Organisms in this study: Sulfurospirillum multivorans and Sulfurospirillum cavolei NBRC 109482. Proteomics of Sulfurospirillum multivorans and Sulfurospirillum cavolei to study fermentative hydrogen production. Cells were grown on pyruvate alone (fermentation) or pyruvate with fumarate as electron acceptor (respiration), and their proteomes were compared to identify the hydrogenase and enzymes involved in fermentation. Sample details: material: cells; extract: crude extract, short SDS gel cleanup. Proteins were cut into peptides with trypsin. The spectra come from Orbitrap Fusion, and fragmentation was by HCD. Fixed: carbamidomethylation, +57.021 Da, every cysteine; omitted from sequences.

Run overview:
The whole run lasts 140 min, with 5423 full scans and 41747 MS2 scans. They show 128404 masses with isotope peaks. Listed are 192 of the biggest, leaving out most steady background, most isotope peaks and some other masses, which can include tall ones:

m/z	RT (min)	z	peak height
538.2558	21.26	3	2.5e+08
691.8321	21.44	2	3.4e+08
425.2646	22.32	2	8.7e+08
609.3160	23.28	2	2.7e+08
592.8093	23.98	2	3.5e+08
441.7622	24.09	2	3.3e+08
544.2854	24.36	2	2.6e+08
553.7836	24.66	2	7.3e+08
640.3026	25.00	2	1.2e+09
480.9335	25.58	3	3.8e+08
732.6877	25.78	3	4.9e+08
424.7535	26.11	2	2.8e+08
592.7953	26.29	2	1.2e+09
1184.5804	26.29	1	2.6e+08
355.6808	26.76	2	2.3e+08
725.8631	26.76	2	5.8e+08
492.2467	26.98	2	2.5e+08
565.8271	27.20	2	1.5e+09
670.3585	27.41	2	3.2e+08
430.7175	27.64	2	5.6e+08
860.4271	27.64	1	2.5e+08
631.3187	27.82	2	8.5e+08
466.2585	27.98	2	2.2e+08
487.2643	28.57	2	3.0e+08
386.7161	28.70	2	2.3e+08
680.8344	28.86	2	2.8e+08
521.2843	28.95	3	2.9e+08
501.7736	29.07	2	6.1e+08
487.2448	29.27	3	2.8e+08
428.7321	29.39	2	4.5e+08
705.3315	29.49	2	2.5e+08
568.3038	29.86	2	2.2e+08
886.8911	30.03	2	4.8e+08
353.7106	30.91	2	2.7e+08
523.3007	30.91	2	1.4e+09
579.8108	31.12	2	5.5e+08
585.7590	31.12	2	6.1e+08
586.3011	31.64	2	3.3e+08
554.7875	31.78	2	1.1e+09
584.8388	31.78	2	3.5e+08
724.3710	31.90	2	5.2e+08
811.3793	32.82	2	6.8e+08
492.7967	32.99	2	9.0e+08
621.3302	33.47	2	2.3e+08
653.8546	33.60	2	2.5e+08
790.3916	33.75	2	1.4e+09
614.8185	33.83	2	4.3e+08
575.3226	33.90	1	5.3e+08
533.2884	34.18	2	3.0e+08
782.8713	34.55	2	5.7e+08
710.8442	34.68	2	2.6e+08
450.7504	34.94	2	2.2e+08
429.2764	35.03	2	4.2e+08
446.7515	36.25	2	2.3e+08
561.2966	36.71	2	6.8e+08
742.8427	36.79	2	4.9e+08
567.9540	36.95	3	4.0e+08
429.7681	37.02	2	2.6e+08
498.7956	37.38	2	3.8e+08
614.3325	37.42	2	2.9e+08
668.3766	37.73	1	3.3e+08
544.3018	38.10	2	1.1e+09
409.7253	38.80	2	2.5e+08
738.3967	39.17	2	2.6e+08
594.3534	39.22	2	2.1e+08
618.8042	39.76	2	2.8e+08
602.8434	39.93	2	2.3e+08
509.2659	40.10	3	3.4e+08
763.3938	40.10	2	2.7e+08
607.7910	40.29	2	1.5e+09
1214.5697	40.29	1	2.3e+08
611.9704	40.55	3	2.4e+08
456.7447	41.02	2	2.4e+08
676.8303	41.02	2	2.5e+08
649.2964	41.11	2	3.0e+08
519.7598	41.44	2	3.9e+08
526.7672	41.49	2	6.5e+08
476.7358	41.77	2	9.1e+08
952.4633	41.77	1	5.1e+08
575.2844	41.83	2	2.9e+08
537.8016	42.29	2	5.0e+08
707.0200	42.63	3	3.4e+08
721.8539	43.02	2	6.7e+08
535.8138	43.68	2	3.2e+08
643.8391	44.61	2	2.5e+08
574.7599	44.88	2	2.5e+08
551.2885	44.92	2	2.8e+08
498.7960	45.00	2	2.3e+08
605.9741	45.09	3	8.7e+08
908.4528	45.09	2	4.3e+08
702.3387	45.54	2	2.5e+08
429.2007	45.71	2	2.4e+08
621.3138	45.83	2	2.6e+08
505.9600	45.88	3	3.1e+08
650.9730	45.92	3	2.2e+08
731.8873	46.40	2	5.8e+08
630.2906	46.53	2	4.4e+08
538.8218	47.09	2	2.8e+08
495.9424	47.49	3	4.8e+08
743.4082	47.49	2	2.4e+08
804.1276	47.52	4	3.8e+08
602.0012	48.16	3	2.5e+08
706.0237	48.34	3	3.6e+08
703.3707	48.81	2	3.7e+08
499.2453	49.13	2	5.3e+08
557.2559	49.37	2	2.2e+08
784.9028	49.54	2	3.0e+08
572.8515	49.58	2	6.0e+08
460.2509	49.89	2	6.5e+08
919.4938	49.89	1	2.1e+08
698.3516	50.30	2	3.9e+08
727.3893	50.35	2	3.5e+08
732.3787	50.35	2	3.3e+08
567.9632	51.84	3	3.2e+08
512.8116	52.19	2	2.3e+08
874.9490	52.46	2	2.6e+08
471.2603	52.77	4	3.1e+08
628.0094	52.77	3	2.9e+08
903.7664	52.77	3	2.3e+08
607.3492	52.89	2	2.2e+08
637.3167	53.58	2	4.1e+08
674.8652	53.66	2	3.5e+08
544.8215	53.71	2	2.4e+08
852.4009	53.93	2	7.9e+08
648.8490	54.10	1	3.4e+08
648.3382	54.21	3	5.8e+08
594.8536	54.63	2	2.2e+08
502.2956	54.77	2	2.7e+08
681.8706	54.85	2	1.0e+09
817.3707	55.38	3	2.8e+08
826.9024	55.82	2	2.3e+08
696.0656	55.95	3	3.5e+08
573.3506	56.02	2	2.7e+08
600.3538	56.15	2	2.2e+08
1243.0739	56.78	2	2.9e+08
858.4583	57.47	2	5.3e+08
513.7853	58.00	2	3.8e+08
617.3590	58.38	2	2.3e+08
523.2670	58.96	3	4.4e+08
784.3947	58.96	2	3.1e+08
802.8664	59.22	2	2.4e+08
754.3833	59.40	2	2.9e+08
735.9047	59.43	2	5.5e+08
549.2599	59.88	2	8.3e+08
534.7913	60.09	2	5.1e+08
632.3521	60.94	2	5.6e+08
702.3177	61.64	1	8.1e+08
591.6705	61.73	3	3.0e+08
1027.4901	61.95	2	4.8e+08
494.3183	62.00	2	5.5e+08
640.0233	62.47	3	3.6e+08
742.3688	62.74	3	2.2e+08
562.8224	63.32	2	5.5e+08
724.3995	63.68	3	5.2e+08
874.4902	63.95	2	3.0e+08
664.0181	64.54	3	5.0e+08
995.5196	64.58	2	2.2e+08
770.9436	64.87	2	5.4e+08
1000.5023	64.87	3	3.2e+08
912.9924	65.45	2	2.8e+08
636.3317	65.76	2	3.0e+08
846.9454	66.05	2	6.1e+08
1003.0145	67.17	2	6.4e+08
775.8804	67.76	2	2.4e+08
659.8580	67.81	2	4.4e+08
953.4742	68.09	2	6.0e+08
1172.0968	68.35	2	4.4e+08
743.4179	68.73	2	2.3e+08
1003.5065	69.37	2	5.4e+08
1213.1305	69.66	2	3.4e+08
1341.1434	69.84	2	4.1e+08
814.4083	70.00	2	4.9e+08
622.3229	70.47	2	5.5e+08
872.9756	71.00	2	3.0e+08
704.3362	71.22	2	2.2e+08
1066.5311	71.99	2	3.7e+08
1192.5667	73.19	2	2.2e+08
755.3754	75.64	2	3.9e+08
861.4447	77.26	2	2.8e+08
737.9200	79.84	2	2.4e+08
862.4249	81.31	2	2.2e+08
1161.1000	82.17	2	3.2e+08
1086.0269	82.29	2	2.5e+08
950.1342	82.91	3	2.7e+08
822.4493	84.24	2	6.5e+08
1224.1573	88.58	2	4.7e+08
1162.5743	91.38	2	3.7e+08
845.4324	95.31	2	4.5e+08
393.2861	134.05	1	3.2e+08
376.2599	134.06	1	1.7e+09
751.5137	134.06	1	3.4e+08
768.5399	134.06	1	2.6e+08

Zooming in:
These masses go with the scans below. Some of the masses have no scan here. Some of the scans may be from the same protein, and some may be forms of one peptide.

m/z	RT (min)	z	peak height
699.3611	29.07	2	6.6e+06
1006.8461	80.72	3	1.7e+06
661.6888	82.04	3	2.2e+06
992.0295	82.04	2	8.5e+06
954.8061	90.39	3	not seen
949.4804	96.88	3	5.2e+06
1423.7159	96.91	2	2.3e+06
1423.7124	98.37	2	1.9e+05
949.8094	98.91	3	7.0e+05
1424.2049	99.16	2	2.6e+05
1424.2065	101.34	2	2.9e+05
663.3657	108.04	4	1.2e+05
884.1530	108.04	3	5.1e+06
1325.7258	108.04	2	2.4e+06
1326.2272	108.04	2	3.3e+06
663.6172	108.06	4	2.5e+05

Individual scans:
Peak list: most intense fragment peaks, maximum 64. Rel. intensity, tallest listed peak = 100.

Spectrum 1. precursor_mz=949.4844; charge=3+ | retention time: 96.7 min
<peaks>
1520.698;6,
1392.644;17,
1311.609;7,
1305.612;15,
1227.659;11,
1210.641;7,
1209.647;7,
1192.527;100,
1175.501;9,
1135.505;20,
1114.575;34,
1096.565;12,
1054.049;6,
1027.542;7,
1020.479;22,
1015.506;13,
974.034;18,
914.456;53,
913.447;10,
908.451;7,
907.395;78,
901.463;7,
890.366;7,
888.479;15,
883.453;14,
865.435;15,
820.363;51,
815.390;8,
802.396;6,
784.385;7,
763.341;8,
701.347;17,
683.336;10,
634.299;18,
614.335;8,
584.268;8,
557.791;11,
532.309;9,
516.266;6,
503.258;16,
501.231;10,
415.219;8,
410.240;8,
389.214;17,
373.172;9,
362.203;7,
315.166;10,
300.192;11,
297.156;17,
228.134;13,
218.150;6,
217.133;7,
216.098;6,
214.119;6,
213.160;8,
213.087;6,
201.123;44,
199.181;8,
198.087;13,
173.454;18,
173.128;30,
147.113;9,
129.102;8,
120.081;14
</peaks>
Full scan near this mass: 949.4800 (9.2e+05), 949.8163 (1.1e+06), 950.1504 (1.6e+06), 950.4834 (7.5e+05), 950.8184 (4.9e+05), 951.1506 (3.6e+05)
Assignments: 147.113 (y1), 218.150 (y2), 389.214 (y4), 503.258 (y5), 634.299 (y6), 763.341 (y7), 820.363 (y8), 907.395 (y9), 1020.479 (y10), 1135.505 (y11), 1192.527 (y12), 1305.612 (y13), 1392.644 (y14), 1520.698 (y15), 201.123 (b2), 300.192 (b3), 415.219 (b4), 516.266 (b5), 701.347 (b7), 802.396 (b8), 901.463 (b9), 1015.506 (b10), 1114.575 (b11), 1227.659 (b12), 129.102 (y1-H2O), 315.166 (y3-NH3), 373.172 (y7-H2O++), 890.366 (y9-NH3), 1175.501 (y12-NH3), 683.336 (b7-H2O), 784.385 (b8-H2O), 883.453 (b9-H2O), 1096.565 (b11-H2O), 1209.647 (b12-H2O), 1210.641 (b12-NH3), 173.128 (a2), 198.087 (internal TN-H2O), 213.160 (internal LV), 214.119 (internal VN), 216.098 (internal TN), 228.134 (internal VQ)
Peptide call: SLVDTNATVNVIVQSIGDISGEMNGNAK
Match confidence: 90%
Not ruled out: nothing close

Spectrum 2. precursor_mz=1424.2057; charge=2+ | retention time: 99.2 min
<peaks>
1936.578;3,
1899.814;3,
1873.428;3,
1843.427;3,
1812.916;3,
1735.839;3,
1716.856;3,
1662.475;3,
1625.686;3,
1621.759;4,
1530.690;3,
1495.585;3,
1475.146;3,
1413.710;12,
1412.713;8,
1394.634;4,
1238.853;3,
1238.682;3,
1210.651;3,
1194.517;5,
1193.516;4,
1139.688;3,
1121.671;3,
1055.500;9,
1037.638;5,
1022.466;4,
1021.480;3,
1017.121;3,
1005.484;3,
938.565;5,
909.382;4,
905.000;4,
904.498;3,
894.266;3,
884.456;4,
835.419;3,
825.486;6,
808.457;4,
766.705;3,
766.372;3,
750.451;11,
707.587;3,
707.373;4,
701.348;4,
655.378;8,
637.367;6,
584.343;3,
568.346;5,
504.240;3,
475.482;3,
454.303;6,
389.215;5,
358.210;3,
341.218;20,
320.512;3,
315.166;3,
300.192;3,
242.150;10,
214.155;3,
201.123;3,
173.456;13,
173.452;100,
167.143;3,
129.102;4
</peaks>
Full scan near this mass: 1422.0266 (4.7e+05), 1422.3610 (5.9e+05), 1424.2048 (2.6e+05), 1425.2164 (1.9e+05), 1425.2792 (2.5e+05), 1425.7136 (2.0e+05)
Against scan 1, this peptide measures about 0.97 Da heavier. Shared peaks include that scan's b2, b3, b7 and y4. Moved by the same mass: scan 1's y12 to 1193.516.
Assignments: 389.215 (y4), 504.240 (y5), 1193.516 (y12), 201.123 (b2), 300.192 (b3), 701.348 (b7), 129.102 (y1-H2O), 315.166 (y3-NH3), 1194.517 (y12 isotope)
Peptide call: SLVDTNATVNVIVQSIGDISGEMN(deam)GNAK
Match confidence: 70%
Not ruled out: nothing close

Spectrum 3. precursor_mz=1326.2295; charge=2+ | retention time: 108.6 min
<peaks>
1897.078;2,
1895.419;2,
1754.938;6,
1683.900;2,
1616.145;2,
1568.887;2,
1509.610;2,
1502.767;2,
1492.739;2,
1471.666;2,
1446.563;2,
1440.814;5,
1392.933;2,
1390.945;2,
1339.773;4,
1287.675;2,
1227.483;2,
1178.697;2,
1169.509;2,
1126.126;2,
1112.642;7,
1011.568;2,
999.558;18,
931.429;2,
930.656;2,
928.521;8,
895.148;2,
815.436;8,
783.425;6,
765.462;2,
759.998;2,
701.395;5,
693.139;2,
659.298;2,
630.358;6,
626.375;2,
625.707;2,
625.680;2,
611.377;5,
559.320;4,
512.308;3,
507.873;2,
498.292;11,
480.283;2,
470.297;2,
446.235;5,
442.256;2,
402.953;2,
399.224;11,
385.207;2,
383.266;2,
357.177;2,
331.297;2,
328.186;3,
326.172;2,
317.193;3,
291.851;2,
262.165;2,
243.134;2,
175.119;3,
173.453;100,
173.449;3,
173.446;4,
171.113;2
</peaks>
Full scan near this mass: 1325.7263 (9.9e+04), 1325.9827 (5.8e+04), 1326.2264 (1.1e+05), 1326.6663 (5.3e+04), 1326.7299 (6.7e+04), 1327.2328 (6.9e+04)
Assignments: 175.119 (y1), 317.193 (y3), 446.235 (y4), 559.320 (y5), 630.358 (y6), 701.395 (y7), 815.436 (y8), 928.521 (y9), 999.558 (y10), 1112.642 (y11), 1339.773 (y13), 1440.814 (y14), 1568.887 (y15), 1683.900 (y16), 1754.938 (y17), 171.113 (b2), 399.224 (b4), 498.292 (b5), 611.377 (b6), 783.425 (b8), 480.283 (b5-H2O), 470.297 (a5), 328.186 (internal VLD), 357.177 (internal GDIA), 385.207 (internal DVIG)
Peptide call: AVLDVIGDIADQTNLLALNAAIEAAR with an M+1 precursor
Match confidence: 99%
Not ruled out: nothing close

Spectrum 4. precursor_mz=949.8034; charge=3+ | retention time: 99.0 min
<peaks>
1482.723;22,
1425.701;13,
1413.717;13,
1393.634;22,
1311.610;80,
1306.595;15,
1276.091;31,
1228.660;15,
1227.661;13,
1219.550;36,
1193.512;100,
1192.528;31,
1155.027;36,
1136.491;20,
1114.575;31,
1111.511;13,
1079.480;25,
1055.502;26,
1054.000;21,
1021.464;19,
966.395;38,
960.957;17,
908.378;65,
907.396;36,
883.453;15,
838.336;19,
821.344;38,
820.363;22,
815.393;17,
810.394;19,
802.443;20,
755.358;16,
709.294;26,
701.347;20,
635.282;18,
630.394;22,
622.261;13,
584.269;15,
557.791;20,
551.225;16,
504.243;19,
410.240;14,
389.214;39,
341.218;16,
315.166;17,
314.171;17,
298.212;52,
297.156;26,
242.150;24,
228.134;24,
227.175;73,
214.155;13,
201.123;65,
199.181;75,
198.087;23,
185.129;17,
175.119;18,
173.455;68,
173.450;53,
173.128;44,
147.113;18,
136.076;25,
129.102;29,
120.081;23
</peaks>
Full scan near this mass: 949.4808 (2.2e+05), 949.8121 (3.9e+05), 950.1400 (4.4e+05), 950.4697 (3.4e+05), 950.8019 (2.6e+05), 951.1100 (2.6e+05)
Against scan 1, this peptide measures about 0.96 Da heavier. The peaks in common include scan 1's b2, b7, b11, b12, y1 and y4. Shifted by that mass: that scan's y13 to 1306.595.
Assignments: 147.113 (y1), 389.214 (y4), 504.243 (y5), 635.282 (y6), 821.344 (y8), 908.378 (y9), 1021.464 (y10), 1136.491 (y11), 1193.512 (y12), 1306.595 (y13), 1393.634 (y14), 201.123 (b2), 701.347 (b7), 1114.575 (b11), 1227.661 (b12), 129.102 (y1-H2O), 315.166 (y3-NH3), 883.453 (b9-H2O), 173.128 (a2), 341.218 (internal IVQ), 1228.660 (b12 isotope)
Peptide call: SLVDTNATVNVIVQSIGDISGEMN(deam)GNAK
Match confidence: 99%
Not ruled out: nothing close

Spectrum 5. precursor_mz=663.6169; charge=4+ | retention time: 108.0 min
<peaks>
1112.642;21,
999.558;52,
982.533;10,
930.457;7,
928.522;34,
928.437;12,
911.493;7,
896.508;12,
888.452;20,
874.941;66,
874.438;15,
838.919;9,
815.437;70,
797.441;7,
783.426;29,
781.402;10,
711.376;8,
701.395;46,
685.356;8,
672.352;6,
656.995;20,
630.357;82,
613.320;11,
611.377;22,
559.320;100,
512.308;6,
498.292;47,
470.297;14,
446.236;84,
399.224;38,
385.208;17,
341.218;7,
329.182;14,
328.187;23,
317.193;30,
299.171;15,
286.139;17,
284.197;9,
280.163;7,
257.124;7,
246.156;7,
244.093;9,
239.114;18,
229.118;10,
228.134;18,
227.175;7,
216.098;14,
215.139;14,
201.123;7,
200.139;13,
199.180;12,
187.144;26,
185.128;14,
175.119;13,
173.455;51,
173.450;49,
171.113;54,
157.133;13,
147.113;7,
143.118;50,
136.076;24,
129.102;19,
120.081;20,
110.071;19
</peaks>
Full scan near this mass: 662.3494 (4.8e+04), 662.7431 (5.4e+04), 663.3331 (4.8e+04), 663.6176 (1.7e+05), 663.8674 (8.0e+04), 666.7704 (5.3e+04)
Assignments: 175.119 (y1), 246.156 (y2), 317.193 (y3), 446.236 (y4), 559.320 (y5), 280.163 (y5++), 630.357 (y6), 701.395 (y7), 815.437 (y8), 928.522 (y9), 999.558 (y10), 1112.642 (y11), 171.113 (b2), 284.197 (b3), 399.224 (b4), 498.292 (b5), 611.377 (b6), 783.426 (b8), 896.508 (b9), 911.493 (y9-NH3), 982.533 (y10-NH3), 143.118 (a2), 470.297 (a5), 157.133 (internal IA-CO), 185.128 (internal IA), 199.180 (internal LL-CO), 200.139 (internal NL-CO), 201.123 (internal LD-CO), 216.098 (internal TN), 227.175 (internal LL), 228.134 (internal NL), 229.118 (internal LD), 244.093 (internal DQ), 257.124 (internal NAA), 286.139 (internal IGD), 299.171 (internal ALN), 328.187 (internal VLD), 329.182 (internal TNL), 341.218 (internal NLL), 385.208 (internal DVIG)
Peptide call: AVLDVIGDIADQTNLLALNAAIEAAR with an M+1 precursor
Match confidence: 98%
Not ruled out: nothing close

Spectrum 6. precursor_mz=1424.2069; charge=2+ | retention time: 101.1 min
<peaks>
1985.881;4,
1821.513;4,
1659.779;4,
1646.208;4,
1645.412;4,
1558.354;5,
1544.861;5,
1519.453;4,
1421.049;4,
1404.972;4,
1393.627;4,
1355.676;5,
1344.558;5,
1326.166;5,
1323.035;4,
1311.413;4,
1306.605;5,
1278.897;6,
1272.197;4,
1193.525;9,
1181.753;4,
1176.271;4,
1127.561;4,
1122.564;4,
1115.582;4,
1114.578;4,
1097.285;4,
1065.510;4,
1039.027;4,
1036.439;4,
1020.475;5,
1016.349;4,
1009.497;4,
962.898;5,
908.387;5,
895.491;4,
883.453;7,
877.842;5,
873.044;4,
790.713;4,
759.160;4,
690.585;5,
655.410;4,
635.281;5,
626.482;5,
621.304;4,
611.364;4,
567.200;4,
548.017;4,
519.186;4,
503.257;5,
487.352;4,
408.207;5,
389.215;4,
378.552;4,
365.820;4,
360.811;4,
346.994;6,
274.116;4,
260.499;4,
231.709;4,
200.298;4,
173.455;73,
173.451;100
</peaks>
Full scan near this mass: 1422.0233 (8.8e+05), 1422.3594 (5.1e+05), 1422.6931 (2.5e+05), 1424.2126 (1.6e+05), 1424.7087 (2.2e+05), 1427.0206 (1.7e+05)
Assignments: none
Peptide call: unidentified

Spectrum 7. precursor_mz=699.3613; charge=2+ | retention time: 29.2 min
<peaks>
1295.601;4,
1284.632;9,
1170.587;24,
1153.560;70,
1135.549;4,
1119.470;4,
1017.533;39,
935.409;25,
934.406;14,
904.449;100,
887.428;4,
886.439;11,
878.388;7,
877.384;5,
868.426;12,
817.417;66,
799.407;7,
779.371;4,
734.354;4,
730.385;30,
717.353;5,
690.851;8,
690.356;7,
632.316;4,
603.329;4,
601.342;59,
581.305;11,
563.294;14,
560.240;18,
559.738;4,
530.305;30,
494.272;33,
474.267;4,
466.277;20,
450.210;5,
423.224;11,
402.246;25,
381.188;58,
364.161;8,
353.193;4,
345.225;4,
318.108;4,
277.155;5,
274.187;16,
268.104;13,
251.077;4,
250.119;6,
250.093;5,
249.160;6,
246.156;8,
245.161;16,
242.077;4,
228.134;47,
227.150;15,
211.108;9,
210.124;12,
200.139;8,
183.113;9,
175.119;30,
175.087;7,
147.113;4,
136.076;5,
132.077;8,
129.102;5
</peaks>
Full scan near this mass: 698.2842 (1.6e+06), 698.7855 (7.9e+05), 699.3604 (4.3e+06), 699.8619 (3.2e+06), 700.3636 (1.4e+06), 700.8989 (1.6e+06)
Assignments: 175.119 (y1), 274.187 (y2), 402.246 (y3), 530.305 (y4), 601.342 (y5), 730.385 (y6), 817.417 (y7), 904.449 (y8), 1017.533 (y9), 1170.587 (y10), 1284.632 (y11), 228.134 (b2), 381.188 (b3), 494.272 (b4), 581.305 (b5), 799.407 (y7-H2O), 886.439 (y8-H2O), 887.428 (y8-NH3), 1153.560 (y10-NH3), 210.124 (b2-H2O), 211.108 (b2-NH3), 364.161 (b3-NH3), 563.294 (b5-H2O), 779.371 (b7-H2O), 200.139 (a2), 353.193 (a3), 466.277 (a4), 690.356 (precursor-H2O++), 690.851 (precursor-NH3++), 268.104 (internal NH(ox))
Peptide call: LNH(ox)LSSEAQQVR
Match confidence: 90%
Not ruled out: nothing close

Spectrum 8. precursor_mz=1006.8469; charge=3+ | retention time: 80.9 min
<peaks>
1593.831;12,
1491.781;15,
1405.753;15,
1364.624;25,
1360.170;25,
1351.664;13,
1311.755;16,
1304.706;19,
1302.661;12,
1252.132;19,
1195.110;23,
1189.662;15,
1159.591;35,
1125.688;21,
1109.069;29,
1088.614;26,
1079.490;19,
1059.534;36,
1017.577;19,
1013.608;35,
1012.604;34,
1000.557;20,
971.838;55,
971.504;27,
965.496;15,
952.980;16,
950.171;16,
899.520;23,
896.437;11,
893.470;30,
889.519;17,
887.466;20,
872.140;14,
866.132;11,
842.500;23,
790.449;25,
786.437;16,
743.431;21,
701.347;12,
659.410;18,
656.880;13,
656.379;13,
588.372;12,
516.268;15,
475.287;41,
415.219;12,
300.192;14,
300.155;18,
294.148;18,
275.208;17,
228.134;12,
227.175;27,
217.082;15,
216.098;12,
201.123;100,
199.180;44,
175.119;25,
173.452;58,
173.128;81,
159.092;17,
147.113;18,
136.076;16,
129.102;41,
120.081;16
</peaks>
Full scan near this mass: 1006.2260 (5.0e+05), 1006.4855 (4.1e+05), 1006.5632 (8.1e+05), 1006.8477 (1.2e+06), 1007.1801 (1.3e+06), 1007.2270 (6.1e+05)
Compared with scan 1, the neutral mass is about 172.09 Da heavier. Recurring here: scan 1's b2, b3, b4, b5 and b7. Shifted by that mass: scan 1's y9 to 1079.490 (y10 here), y12 to 1364.624 (y13 here).
Assignments: 175.119 (y1), 1079.490 (y10), 1364.624 (y13), 896.437 (y17++), 952.980 (y18++), 1059.534 (y20++), 1109.069 (y21++), 1159.591 (y22++), 1195.110 (y23++), 1252.132 (y24++), 1302.661 (y25++), 1360.170 (y26++), 201.123 (b2), 300.192 (b3), 415.219 (b4), 516.268 (b5), 701.347 (b7), 1351.664 (y26-NH3++), 173.128 (a2)
Peptide call: SLVDTNATVNVIVQSIGDISGEM(ox)NGNAKR
Match confidence: 90%
Not ruled out: nothing close
Likely interfering peptide: LISSDKVVGIIGELTSTNTAQVMAIAEKK [z=3] - 147.113 (y1), 227.175 (b2), 275.208 (y2), 475.287 (y4), 588.372 (y5), 659.410 (y6), 743.431 (b7), 790.449 (y7), 842.500 (b8), 889.519 (y8), 899.520 (b9), 1012.604 (b10), 1017.577 (y9), 1088.614 (y10), 1125.688 (b11), 1189.662 (y11), 1311.755 (b13), 1491.781 (y14)

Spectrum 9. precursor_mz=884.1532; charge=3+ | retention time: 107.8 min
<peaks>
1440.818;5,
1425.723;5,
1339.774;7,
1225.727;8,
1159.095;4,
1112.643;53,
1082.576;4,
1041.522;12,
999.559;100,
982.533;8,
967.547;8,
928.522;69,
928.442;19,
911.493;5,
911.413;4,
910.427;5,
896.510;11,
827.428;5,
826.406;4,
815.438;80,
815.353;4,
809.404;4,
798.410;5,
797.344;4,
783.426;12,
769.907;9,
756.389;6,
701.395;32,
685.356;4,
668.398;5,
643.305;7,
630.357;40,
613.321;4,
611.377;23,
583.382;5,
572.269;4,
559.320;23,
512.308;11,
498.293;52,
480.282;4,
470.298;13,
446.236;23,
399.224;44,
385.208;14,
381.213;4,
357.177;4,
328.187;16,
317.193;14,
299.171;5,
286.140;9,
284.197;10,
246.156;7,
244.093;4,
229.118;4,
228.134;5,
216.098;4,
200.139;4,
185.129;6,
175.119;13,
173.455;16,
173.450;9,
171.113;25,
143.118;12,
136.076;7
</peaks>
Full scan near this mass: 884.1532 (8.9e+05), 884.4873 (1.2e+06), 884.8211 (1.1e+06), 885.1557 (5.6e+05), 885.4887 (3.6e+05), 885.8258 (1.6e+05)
Assignments: 175.119 (y1), 246.156 (y2), 317.193 (y3), 446.236 (y4), 559.320 (y5), 630.357 (y6), 701.395 (y7), 815.438 (y8), 928.522 (y9), 999.559 (y10), 1112.643 (y11), 1225.727 (y12), 1339.774 (y13), 1440.818 (y14), 171.113 (b2), 284.197 (b3), 399.224 (b4), 498.293 (b5), 611.377 (b6), 668.398 (b7), 783.426 (b8), 896.510 (b9), 967.547 (b10), 1082.576 (b11), 1425.723 (b14), 798.410 (y8-NH3), 911.493 (y9-NH3), 982.533 (y10-NH3), 381.213 (b4-H2O), 480.282 (b5-H2O), 143.118 (a2), 470.298 (a5), 583.382 (a6), 185.129 (internal IA), 200.139 (internal NL-CO), 216.098 (internal TN), 228.134 (internal NL), 229.118 (internal LD), 244.093 (internal DQ), 286.140 (internal IGD), 299.171 (internal ALN), 328.187 (internal VLD), 357.177 (internal GDIA), 385.208 (internal DVIG)
Peptide call: AVLDVIGDIADQTNLLALNAAIEAAR
Match confidence: 99%
Not ruled out: nothing close

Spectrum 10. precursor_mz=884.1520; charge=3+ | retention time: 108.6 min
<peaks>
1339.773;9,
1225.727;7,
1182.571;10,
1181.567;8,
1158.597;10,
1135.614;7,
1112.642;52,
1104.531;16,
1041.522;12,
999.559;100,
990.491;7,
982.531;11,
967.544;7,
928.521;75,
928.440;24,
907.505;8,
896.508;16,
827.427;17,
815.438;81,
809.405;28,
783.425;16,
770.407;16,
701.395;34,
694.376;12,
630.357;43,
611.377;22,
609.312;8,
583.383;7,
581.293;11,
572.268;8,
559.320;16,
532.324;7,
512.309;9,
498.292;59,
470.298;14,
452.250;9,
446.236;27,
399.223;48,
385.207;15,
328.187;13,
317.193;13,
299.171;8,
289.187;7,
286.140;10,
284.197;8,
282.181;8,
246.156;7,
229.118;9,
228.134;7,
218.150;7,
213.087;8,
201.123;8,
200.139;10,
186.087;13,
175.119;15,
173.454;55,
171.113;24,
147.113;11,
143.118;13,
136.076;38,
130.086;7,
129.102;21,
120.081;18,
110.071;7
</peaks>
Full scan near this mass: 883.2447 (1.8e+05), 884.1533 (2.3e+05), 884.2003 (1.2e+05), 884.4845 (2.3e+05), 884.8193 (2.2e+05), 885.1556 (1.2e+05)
The same precursor as scan 9. Recurring here: scan 9's y6, y7, y8, y9, y10, y11, y12 and y13.
Assignments: 175.119 (y1), 246.156 (y2), 317.193 (y3), 446.236 (y4), 559.320 (y5), 630.357 (y6), 701.395 (y7), 815.438 (y8), 928.521 (y9), 999.559 (y10), 1112.642 (y11), 1225.727 (y12), 1339.773 (y13), 171.113 (b2), 284.197 (b3), 399.223 (b4), 498.292 (b5), 611.377 (b6), 783.425 (b8), 896.508 (b9), 967.544 (b10), 982.531 (y10-NH3), 143.118 (a2), 470.298 (a5), 583.383 (a6), 186.087 (internal NA), 200.139 (internal NL-CO), 201.123 (internal LD-CO), 228.134 (internal NL), 229.118 (internal LD), 286.140 (internal IGD), 299.171 (internal ALN), 328.187 (internal VLD), 385.207 (internal DVIG)
Peptide call: AVLDVIGDIADQTNLLALNAAIEAAR
Match confidence: 99%
Not ruled out: nothing close

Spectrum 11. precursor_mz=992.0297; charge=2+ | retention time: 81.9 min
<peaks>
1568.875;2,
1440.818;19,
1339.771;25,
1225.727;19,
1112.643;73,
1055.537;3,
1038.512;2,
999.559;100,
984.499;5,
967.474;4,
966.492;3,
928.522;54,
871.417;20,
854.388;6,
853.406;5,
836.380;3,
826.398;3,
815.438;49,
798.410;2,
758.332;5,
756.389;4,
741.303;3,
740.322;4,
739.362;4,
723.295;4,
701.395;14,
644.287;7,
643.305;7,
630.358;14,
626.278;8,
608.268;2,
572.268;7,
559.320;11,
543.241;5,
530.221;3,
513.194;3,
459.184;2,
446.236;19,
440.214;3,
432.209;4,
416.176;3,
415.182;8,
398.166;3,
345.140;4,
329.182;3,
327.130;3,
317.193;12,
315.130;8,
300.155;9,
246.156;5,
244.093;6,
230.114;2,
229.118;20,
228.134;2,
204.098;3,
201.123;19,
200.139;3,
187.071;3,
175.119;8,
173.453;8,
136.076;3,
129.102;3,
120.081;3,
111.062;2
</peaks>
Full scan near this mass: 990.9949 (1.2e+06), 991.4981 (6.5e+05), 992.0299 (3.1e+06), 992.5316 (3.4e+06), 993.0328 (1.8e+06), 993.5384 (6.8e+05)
Relative to scan 10, this peptide measures about 667.39 Da lighter. The peaks in common include scan 10's y6, y7, y8, y9, y10, y11, y12 and y13. Shifted by that mass: scan 10's b9 to 229.118 (b2 here), b10 to 300.155 (b3 here).
Assignments: 175.119 (y1), 246.156 (y2), 317.193 (y3), 446.236 (y4), 559.320 (y5), 630.358 (y6), 701.395 (y7), 815.438 (y8), 928.522 (y9), 999.559 (y10), 1112.643 (y11), 1225.727 (y12), 1339.771 (y13), 1440.818 (y14), 1568.875 (y15), 229.118 (b2), 300.155 (b3), 415.182 (b4), 543.241 (b5), 644.287 (b6), 758.332 (b7), 871.417 (b8), 984.499 (b9), 1055.537 (b10), 798.410 (y8-NH3), 626.278 (b6-H2O), 740.322 (b7-H2O), 741.303 (b7-NH3), 853.406 (b8-H2O), 854.388 (b8-NH3), 966.492 (b9-H2O), 967.474 (b9-NH3), 1038.512 (b10-NH3), 201.123 (a2), 187.071 (internal AD), 200.139 (internal NL-CO), 228.134 (internal NL), 230.114 (internal QT), 244.093 (internal DQ), 315.130 (internal ADQ), 327.130 (internal DQT-H2O), 329.182 (internal TNL), 345.140 (internal DQT), 416.176 (internal ADQT), 459.184 (internal DQTN)
Peptide call: DIADQTNLLALNAAIEAAR
Match confidence: 99%
Not ruled out: nothing close

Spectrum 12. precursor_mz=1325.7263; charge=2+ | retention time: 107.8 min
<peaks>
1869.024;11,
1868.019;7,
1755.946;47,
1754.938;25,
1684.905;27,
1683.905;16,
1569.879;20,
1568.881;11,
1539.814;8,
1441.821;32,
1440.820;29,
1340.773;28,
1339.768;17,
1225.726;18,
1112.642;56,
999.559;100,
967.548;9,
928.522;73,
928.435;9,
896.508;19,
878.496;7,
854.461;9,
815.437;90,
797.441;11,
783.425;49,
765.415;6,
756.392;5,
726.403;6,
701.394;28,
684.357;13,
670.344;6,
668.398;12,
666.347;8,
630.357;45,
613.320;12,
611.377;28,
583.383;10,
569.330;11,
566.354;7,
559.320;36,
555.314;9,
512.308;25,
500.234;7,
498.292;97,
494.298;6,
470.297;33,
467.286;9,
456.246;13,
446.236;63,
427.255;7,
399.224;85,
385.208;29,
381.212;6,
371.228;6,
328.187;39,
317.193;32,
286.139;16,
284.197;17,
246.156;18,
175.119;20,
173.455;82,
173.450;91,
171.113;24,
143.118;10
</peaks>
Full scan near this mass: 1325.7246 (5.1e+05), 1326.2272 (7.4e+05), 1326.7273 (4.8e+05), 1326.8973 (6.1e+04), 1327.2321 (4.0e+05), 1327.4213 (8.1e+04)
The same neutral mass as scan 9, in a different charge state and at about the same time. Recurring here: that scan's y7, y8, y9, y10, y11, y12, y13 and y14.
Assignments: 175.119 (y1), 246.156 (y2), 317.193 (y3), 446.236 (y4), 559.320 (y5), 630.357 (y6), 701.394 (y7), 815.437 (y8), 928.522 (y9), 999.559 (y10), 1112.642 (y11), 1225.726 (y12), 1339.768 (y13), 1440.820 (y14), 1568.881 (y15), 1683.905 (y16), 1754.938 (y17), 1868.019 (y18), 171.113 (b2), 284.197 (b3), 399.224 (b4), 498.292 (b5), 611.377 (b6), 668.398 (b7), 783.425 (b8), 896.508 (b9), 967.548 (b10), 381.212 (b4-H2O), 765.415 (b8-H2O), 878.496 (b9-H2O), 143.118 (a2), 371.228 (a4), 470.297 (a5), 583.383 (a6), 286.139 (internal IGD), 328.187 (internal VLD), 385.208 (internal DVIG), 427.255 (internal VLDV), 1441.821 (y14 isotope), 1569.879 (y15 isotope), 1684.905 (y16 isotope), 1755.946 (y17 isotope), 1869.024 (y18 isotope)
Peptide call: AVLDVIGDIADQTNLLALNAAIEAAR
Match confidence: 99%
Not ruled out: nothing close

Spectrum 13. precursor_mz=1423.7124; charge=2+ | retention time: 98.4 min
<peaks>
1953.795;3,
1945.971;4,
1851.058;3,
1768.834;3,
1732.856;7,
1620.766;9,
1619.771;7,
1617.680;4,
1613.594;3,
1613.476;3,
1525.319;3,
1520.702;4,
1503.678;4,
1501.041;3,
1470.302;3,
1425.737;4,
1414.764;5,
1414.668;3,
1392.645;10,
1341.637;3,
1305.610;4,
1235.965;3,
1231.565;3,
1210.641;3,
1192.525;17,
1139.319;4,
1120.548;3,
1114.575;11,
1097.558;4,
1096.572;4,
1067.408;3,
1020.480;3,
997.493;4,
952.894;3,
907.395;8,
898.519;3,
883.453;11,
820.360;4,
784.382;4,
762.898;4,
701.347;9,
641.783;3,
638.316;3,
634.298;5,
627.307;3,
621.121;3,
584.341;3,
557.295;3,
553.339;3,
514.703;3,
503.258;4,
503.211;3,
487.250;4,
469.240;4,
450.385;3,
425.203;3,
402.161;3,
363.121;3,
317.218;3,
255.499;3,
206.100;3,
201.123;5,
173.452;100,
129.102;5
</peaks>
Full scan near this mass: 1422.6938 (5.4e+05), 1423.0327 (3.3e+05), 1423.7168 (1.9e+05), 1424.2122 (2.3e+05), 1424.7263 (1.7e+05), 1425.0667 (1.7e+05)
The same neutral mass as scan 1, at another charge, but 2 min later. Shared peaks include that scan's y6, y8, y9, y10, y12, y13, y14 and y15.
Assignments: 503.258 (y5), 634.298 (y6), 820.360 (y8), 907.395 (y9), 1020.480 (y10), 1192.525 (y12), 1305.610 (y13), 1392.645 (y14), 1520.702 (y15), 1619.771 (y16), 1732.856 (y17), 1945.971 (y19), 201.123 (b2), 701.347 (b7), 1114.575 (b11), 129.102 (y1-H2O), 1503.678 (y15-NH3), 784.382 (b8-H2O), 883.453 (b9-H2O), 997.493 (b10-H2O), 1096.572 (b11-H2O), 1097.558 (b11-NH3), 1210.641 (b12-NH3), 402.161 (internal DTNA), 1620.766 (y16 isotope)
Peptide call: SLVDTNATVNVIVQSIGDISGEMNGNAK
Match confidence: 99%
Not ruled out: nothing close

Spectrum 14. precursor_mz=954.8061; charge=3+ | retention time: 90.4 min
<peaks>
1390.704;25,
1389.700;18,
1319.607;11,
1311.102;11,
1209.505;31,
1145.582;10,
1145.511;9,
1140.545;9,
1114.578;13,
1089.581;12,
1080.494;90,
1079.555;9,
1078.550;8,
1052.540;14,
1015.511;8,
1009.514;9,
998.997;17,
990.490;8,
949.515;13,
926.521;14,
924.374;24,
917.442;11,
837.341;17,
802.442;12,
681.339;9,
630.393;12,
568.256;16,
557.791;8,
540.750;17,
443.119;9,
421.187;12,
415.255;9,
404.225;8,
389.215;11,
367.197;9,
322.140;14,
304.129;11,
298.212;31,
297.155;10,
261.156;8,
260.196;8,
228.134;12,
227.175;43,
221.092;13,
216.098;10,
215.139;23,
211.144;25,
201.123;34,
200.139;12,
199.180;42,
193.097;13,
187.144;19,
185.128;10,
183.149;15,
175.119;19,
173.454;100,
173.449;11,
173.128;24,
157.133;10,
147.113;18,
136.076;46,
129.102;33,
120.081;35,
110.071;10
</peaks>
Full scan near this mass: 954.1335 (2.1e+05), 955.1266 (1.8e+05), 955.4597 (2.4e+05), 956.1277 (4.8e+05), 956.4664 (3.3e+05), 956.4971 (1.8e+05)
Compared with scan 1, the neutral mass is about 15.97 Da heavier. The peaks in common include that scan's b2, b10, b11, y1 and y4.
Assignments: 147.113 (y1), 389.215 (y4), 201.123 (b2), 1015.511 (b10), 1114.578 (b11), 129.102 (y1-H2O), 200.139 (y2-H2O), 173.128 (a2)
Peptide call: SLVDTNATVNVIVQSIGDISGEM(ox)NGNAK
Match confidence: 60%
Not ruled out: nothing close

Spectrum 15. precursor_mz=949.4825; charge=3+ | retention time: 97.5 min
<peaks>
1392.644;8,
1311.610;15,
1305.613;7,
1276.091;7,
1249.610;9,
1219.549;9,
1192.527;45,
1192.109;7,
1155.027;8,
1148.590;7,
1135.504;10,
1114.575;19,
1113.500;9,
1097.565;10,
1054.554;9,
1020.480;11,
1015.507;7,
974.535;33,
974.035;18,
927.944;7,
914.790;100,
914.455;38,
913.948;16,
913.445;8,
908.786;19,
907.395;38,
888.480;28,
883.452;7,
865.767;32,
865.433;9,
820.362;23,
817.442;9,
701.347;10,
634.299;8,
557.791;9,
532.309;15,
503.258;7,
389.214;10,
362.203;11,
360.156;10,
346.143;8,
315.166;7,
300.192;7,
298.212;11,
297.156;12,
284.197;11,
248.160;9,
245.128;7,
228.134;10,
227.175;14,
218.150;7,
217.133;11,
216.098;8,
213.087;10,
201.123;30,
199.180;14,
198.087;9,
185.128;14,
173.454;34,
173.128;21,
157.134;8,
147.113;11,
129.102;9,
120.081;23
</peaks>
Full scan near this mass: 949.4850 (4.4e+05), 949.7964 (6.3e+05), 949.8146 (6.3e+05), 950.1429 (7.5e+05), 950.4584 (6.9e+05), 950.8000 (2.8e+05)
Same precursor as scan 1. The peaks in common include scan 1's y6, y8, y9, y10, y11, y12, y13 and y14.
Assignments: 147.113 (y1), 218.150 (y2), 389.214 (y4), 503.258 (y5), 634.299 (y6), 820.362 (y8), 907.395 (y9), 1020.480 (y10), 1135.504 (y11), 1192.527 (y12), 1305.613 (y13), 1392.644 (y14), 201.123 (b2), 300.192 (b3), 701.347 (b7), 1015.507 (b10), 1114.575 (b11), 129.102 (y1-H2O), 315.166 (y3-NH3), 883.452 (b9-H2O), 173.128 (a2)
Peptide call: SLVDTNATVNVIVQSIGDISGEMNGNAK
Match confidence: 99%
Not ruled out: nothing close

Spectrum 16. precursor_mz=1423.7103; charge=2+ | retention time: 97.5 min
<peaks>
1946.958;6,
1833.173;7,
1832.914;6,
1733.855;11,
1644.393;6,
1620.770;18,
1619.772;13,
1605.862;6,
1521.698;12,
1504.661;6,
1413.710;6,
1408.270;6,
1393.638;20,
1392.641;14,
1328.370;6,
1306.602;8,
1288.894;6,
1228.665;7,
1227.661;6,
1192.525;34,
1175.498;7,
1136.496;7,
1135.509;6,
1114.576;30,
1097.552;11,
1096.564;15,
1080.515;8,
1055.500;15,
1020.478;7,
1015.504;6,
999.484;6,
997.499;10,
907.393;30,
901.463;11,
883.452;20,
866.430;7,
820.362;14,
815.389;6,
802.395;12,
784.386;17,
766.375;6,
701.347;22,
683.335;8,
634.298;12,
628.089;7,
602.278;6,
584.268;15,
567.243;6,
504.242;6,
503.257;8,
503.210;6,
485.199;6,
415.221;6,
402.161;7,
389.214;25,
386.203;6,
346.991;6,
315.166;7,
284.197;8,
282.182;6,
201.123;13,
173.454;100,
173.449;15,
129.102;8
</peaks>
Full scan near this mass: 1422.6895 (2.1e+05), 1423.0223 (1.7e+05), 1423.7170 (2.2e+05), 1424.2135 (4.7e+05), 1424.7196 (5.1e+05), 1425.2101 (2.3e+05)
Same precursor as scan 13. The peaks in common include scan 13's y5, y6, y8, y9, y10, y12, y14 and y16.
Assignments: 389.214 (y4), 503.257 (y5), 634.298 (y6), 820.362 (y8), 907.393 (y9), 1020.478 (y10), 1135.509 (y11), 1192.525 (y12), 1392.641 (y14), 1619.772 (y16), 201.123 (b2), 415.221 (b4), 701.347 (b7), 802.395 (b8), 901.463 (b9), 1015.504 (b10), 1114.576 (b11), 1227.661 (b12), 129.102 (y1-H2O), 315.166 (y3-NH3), 1175.498 (y12-NH3), 282.182 (b3-H2O), 683.335 (b7-H2O), 784.386 (b8-H2O), 883.452 (b9-H2O), 997.499 (b10-H2O), 1096.564 (b11-H2O), 1097.552 (b11-NH3), 386.203 (internal NATV), 402.161 (internal DTNA), 1228.665 (b12 isotope), 1393.638 (y14 isotope), 1620.770 (y16 isotope)
Peptide call: SLVDTNATVNVIVQSIGDISGEMNGNAK
Match confidence: 99%
Not ruled out: nothing close

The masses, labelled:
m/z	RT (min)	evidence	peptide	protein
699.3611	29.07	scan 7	LNH(ox)LSSEAQQVR	Methyl-accepting chemotaxis protein (A0AA86DXJ5)
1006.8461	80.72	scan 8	SLVDTNATVNVIVQSIGDISGEM(ox)NGNAKR	Methyl-accepting chemotaxis protein (A0AA86DXJ5)
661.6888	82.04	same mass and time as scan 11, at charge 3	DIADQTNLLALNAAIEAAR	Methyl-accepting chemotaxis protein (A0AA86DXJ5)
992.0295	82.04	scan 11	DIADQTNLLALNAAIEAAR	Methyl-accepting chemotaxis protein (A0AA86DXJ5)
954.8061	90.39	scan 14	SLVDTNATVNVIVQSIGDISGEM(ox)NGNAK (uncertain)	Methyl-accepting chemotaxis protein (A0AA86DXJ5), if the peptide is right
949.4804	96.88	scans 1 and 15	SLVDTNATVNVIVQSIGDISGEMNGNAK	Methyl-accepting chemotaxis protein (A0AA86DXJ5)
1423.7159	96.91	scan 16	SLVDTNATVNVIVQSIGDISGEMNGNAK	Methyl-accepting chemotaxis protein (A0AA86DXJ5)
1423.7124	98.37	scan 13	SLVDTNATVNVIVQSIGDISGEMNGNAK	Methyl-accepting chemotaxis protein (A0AA86DXJ5)
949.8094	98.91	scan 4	SLVDTNATVNVIVQSIGDISGEMN(deam)GNAK	Methyl-accepting chemotaxis protein (A0AA86DXJ5)
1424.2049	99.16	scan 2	SLVDTNATVNVIVQSIGDISGEMN(deam)GNAK (uncertain)	Methyl-accepting chemotaxis protein (A0AA86DXJ5), if the peptide is right
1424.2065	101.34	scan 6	unknown	-
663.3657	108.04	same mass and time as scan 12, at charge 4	AVLDVIGDIADQTNLLALNAAIEAAR	Methyl-accepting chemotaxis protein (A0AA86DXJ5)
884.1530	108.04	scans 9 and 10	AVLDVIGDIADQTNLLALNAAIEAAR	Methyl-accepting chemotaxis protein (A0AA86DXJ5)
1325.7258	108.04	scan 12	AVLDVIGDIADQTNLLALNAAIEAAR	Methyl-accepting chemotaxis protein (A0AA86DXJ5)
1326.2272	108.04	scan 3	AVLDVIGDIADQTNLLALNAAIEAAR with an M+1 precursor	Methyl-accepting chemotaxis protein (A0AA86DXJ5)
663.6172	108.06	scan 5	AVLDVIGDIADQTNLLALNAAIEAAR with an M+1 precursor	Methyl-accepting chemotaxis protein (A0AA86DXJ5)

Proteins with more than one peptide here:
- Scans 1, 3, 4, 5, 7, 8, 9, 10, 11, 12, 13, 15 and 16: 5 peptides of Methyl-accepting chemotaxis protein (SMUL_0810, A0AA86DXJ5). These scans cover residues 355-392 and 417-445 of its 537 residues. Scans 2 and 14 may belong here too.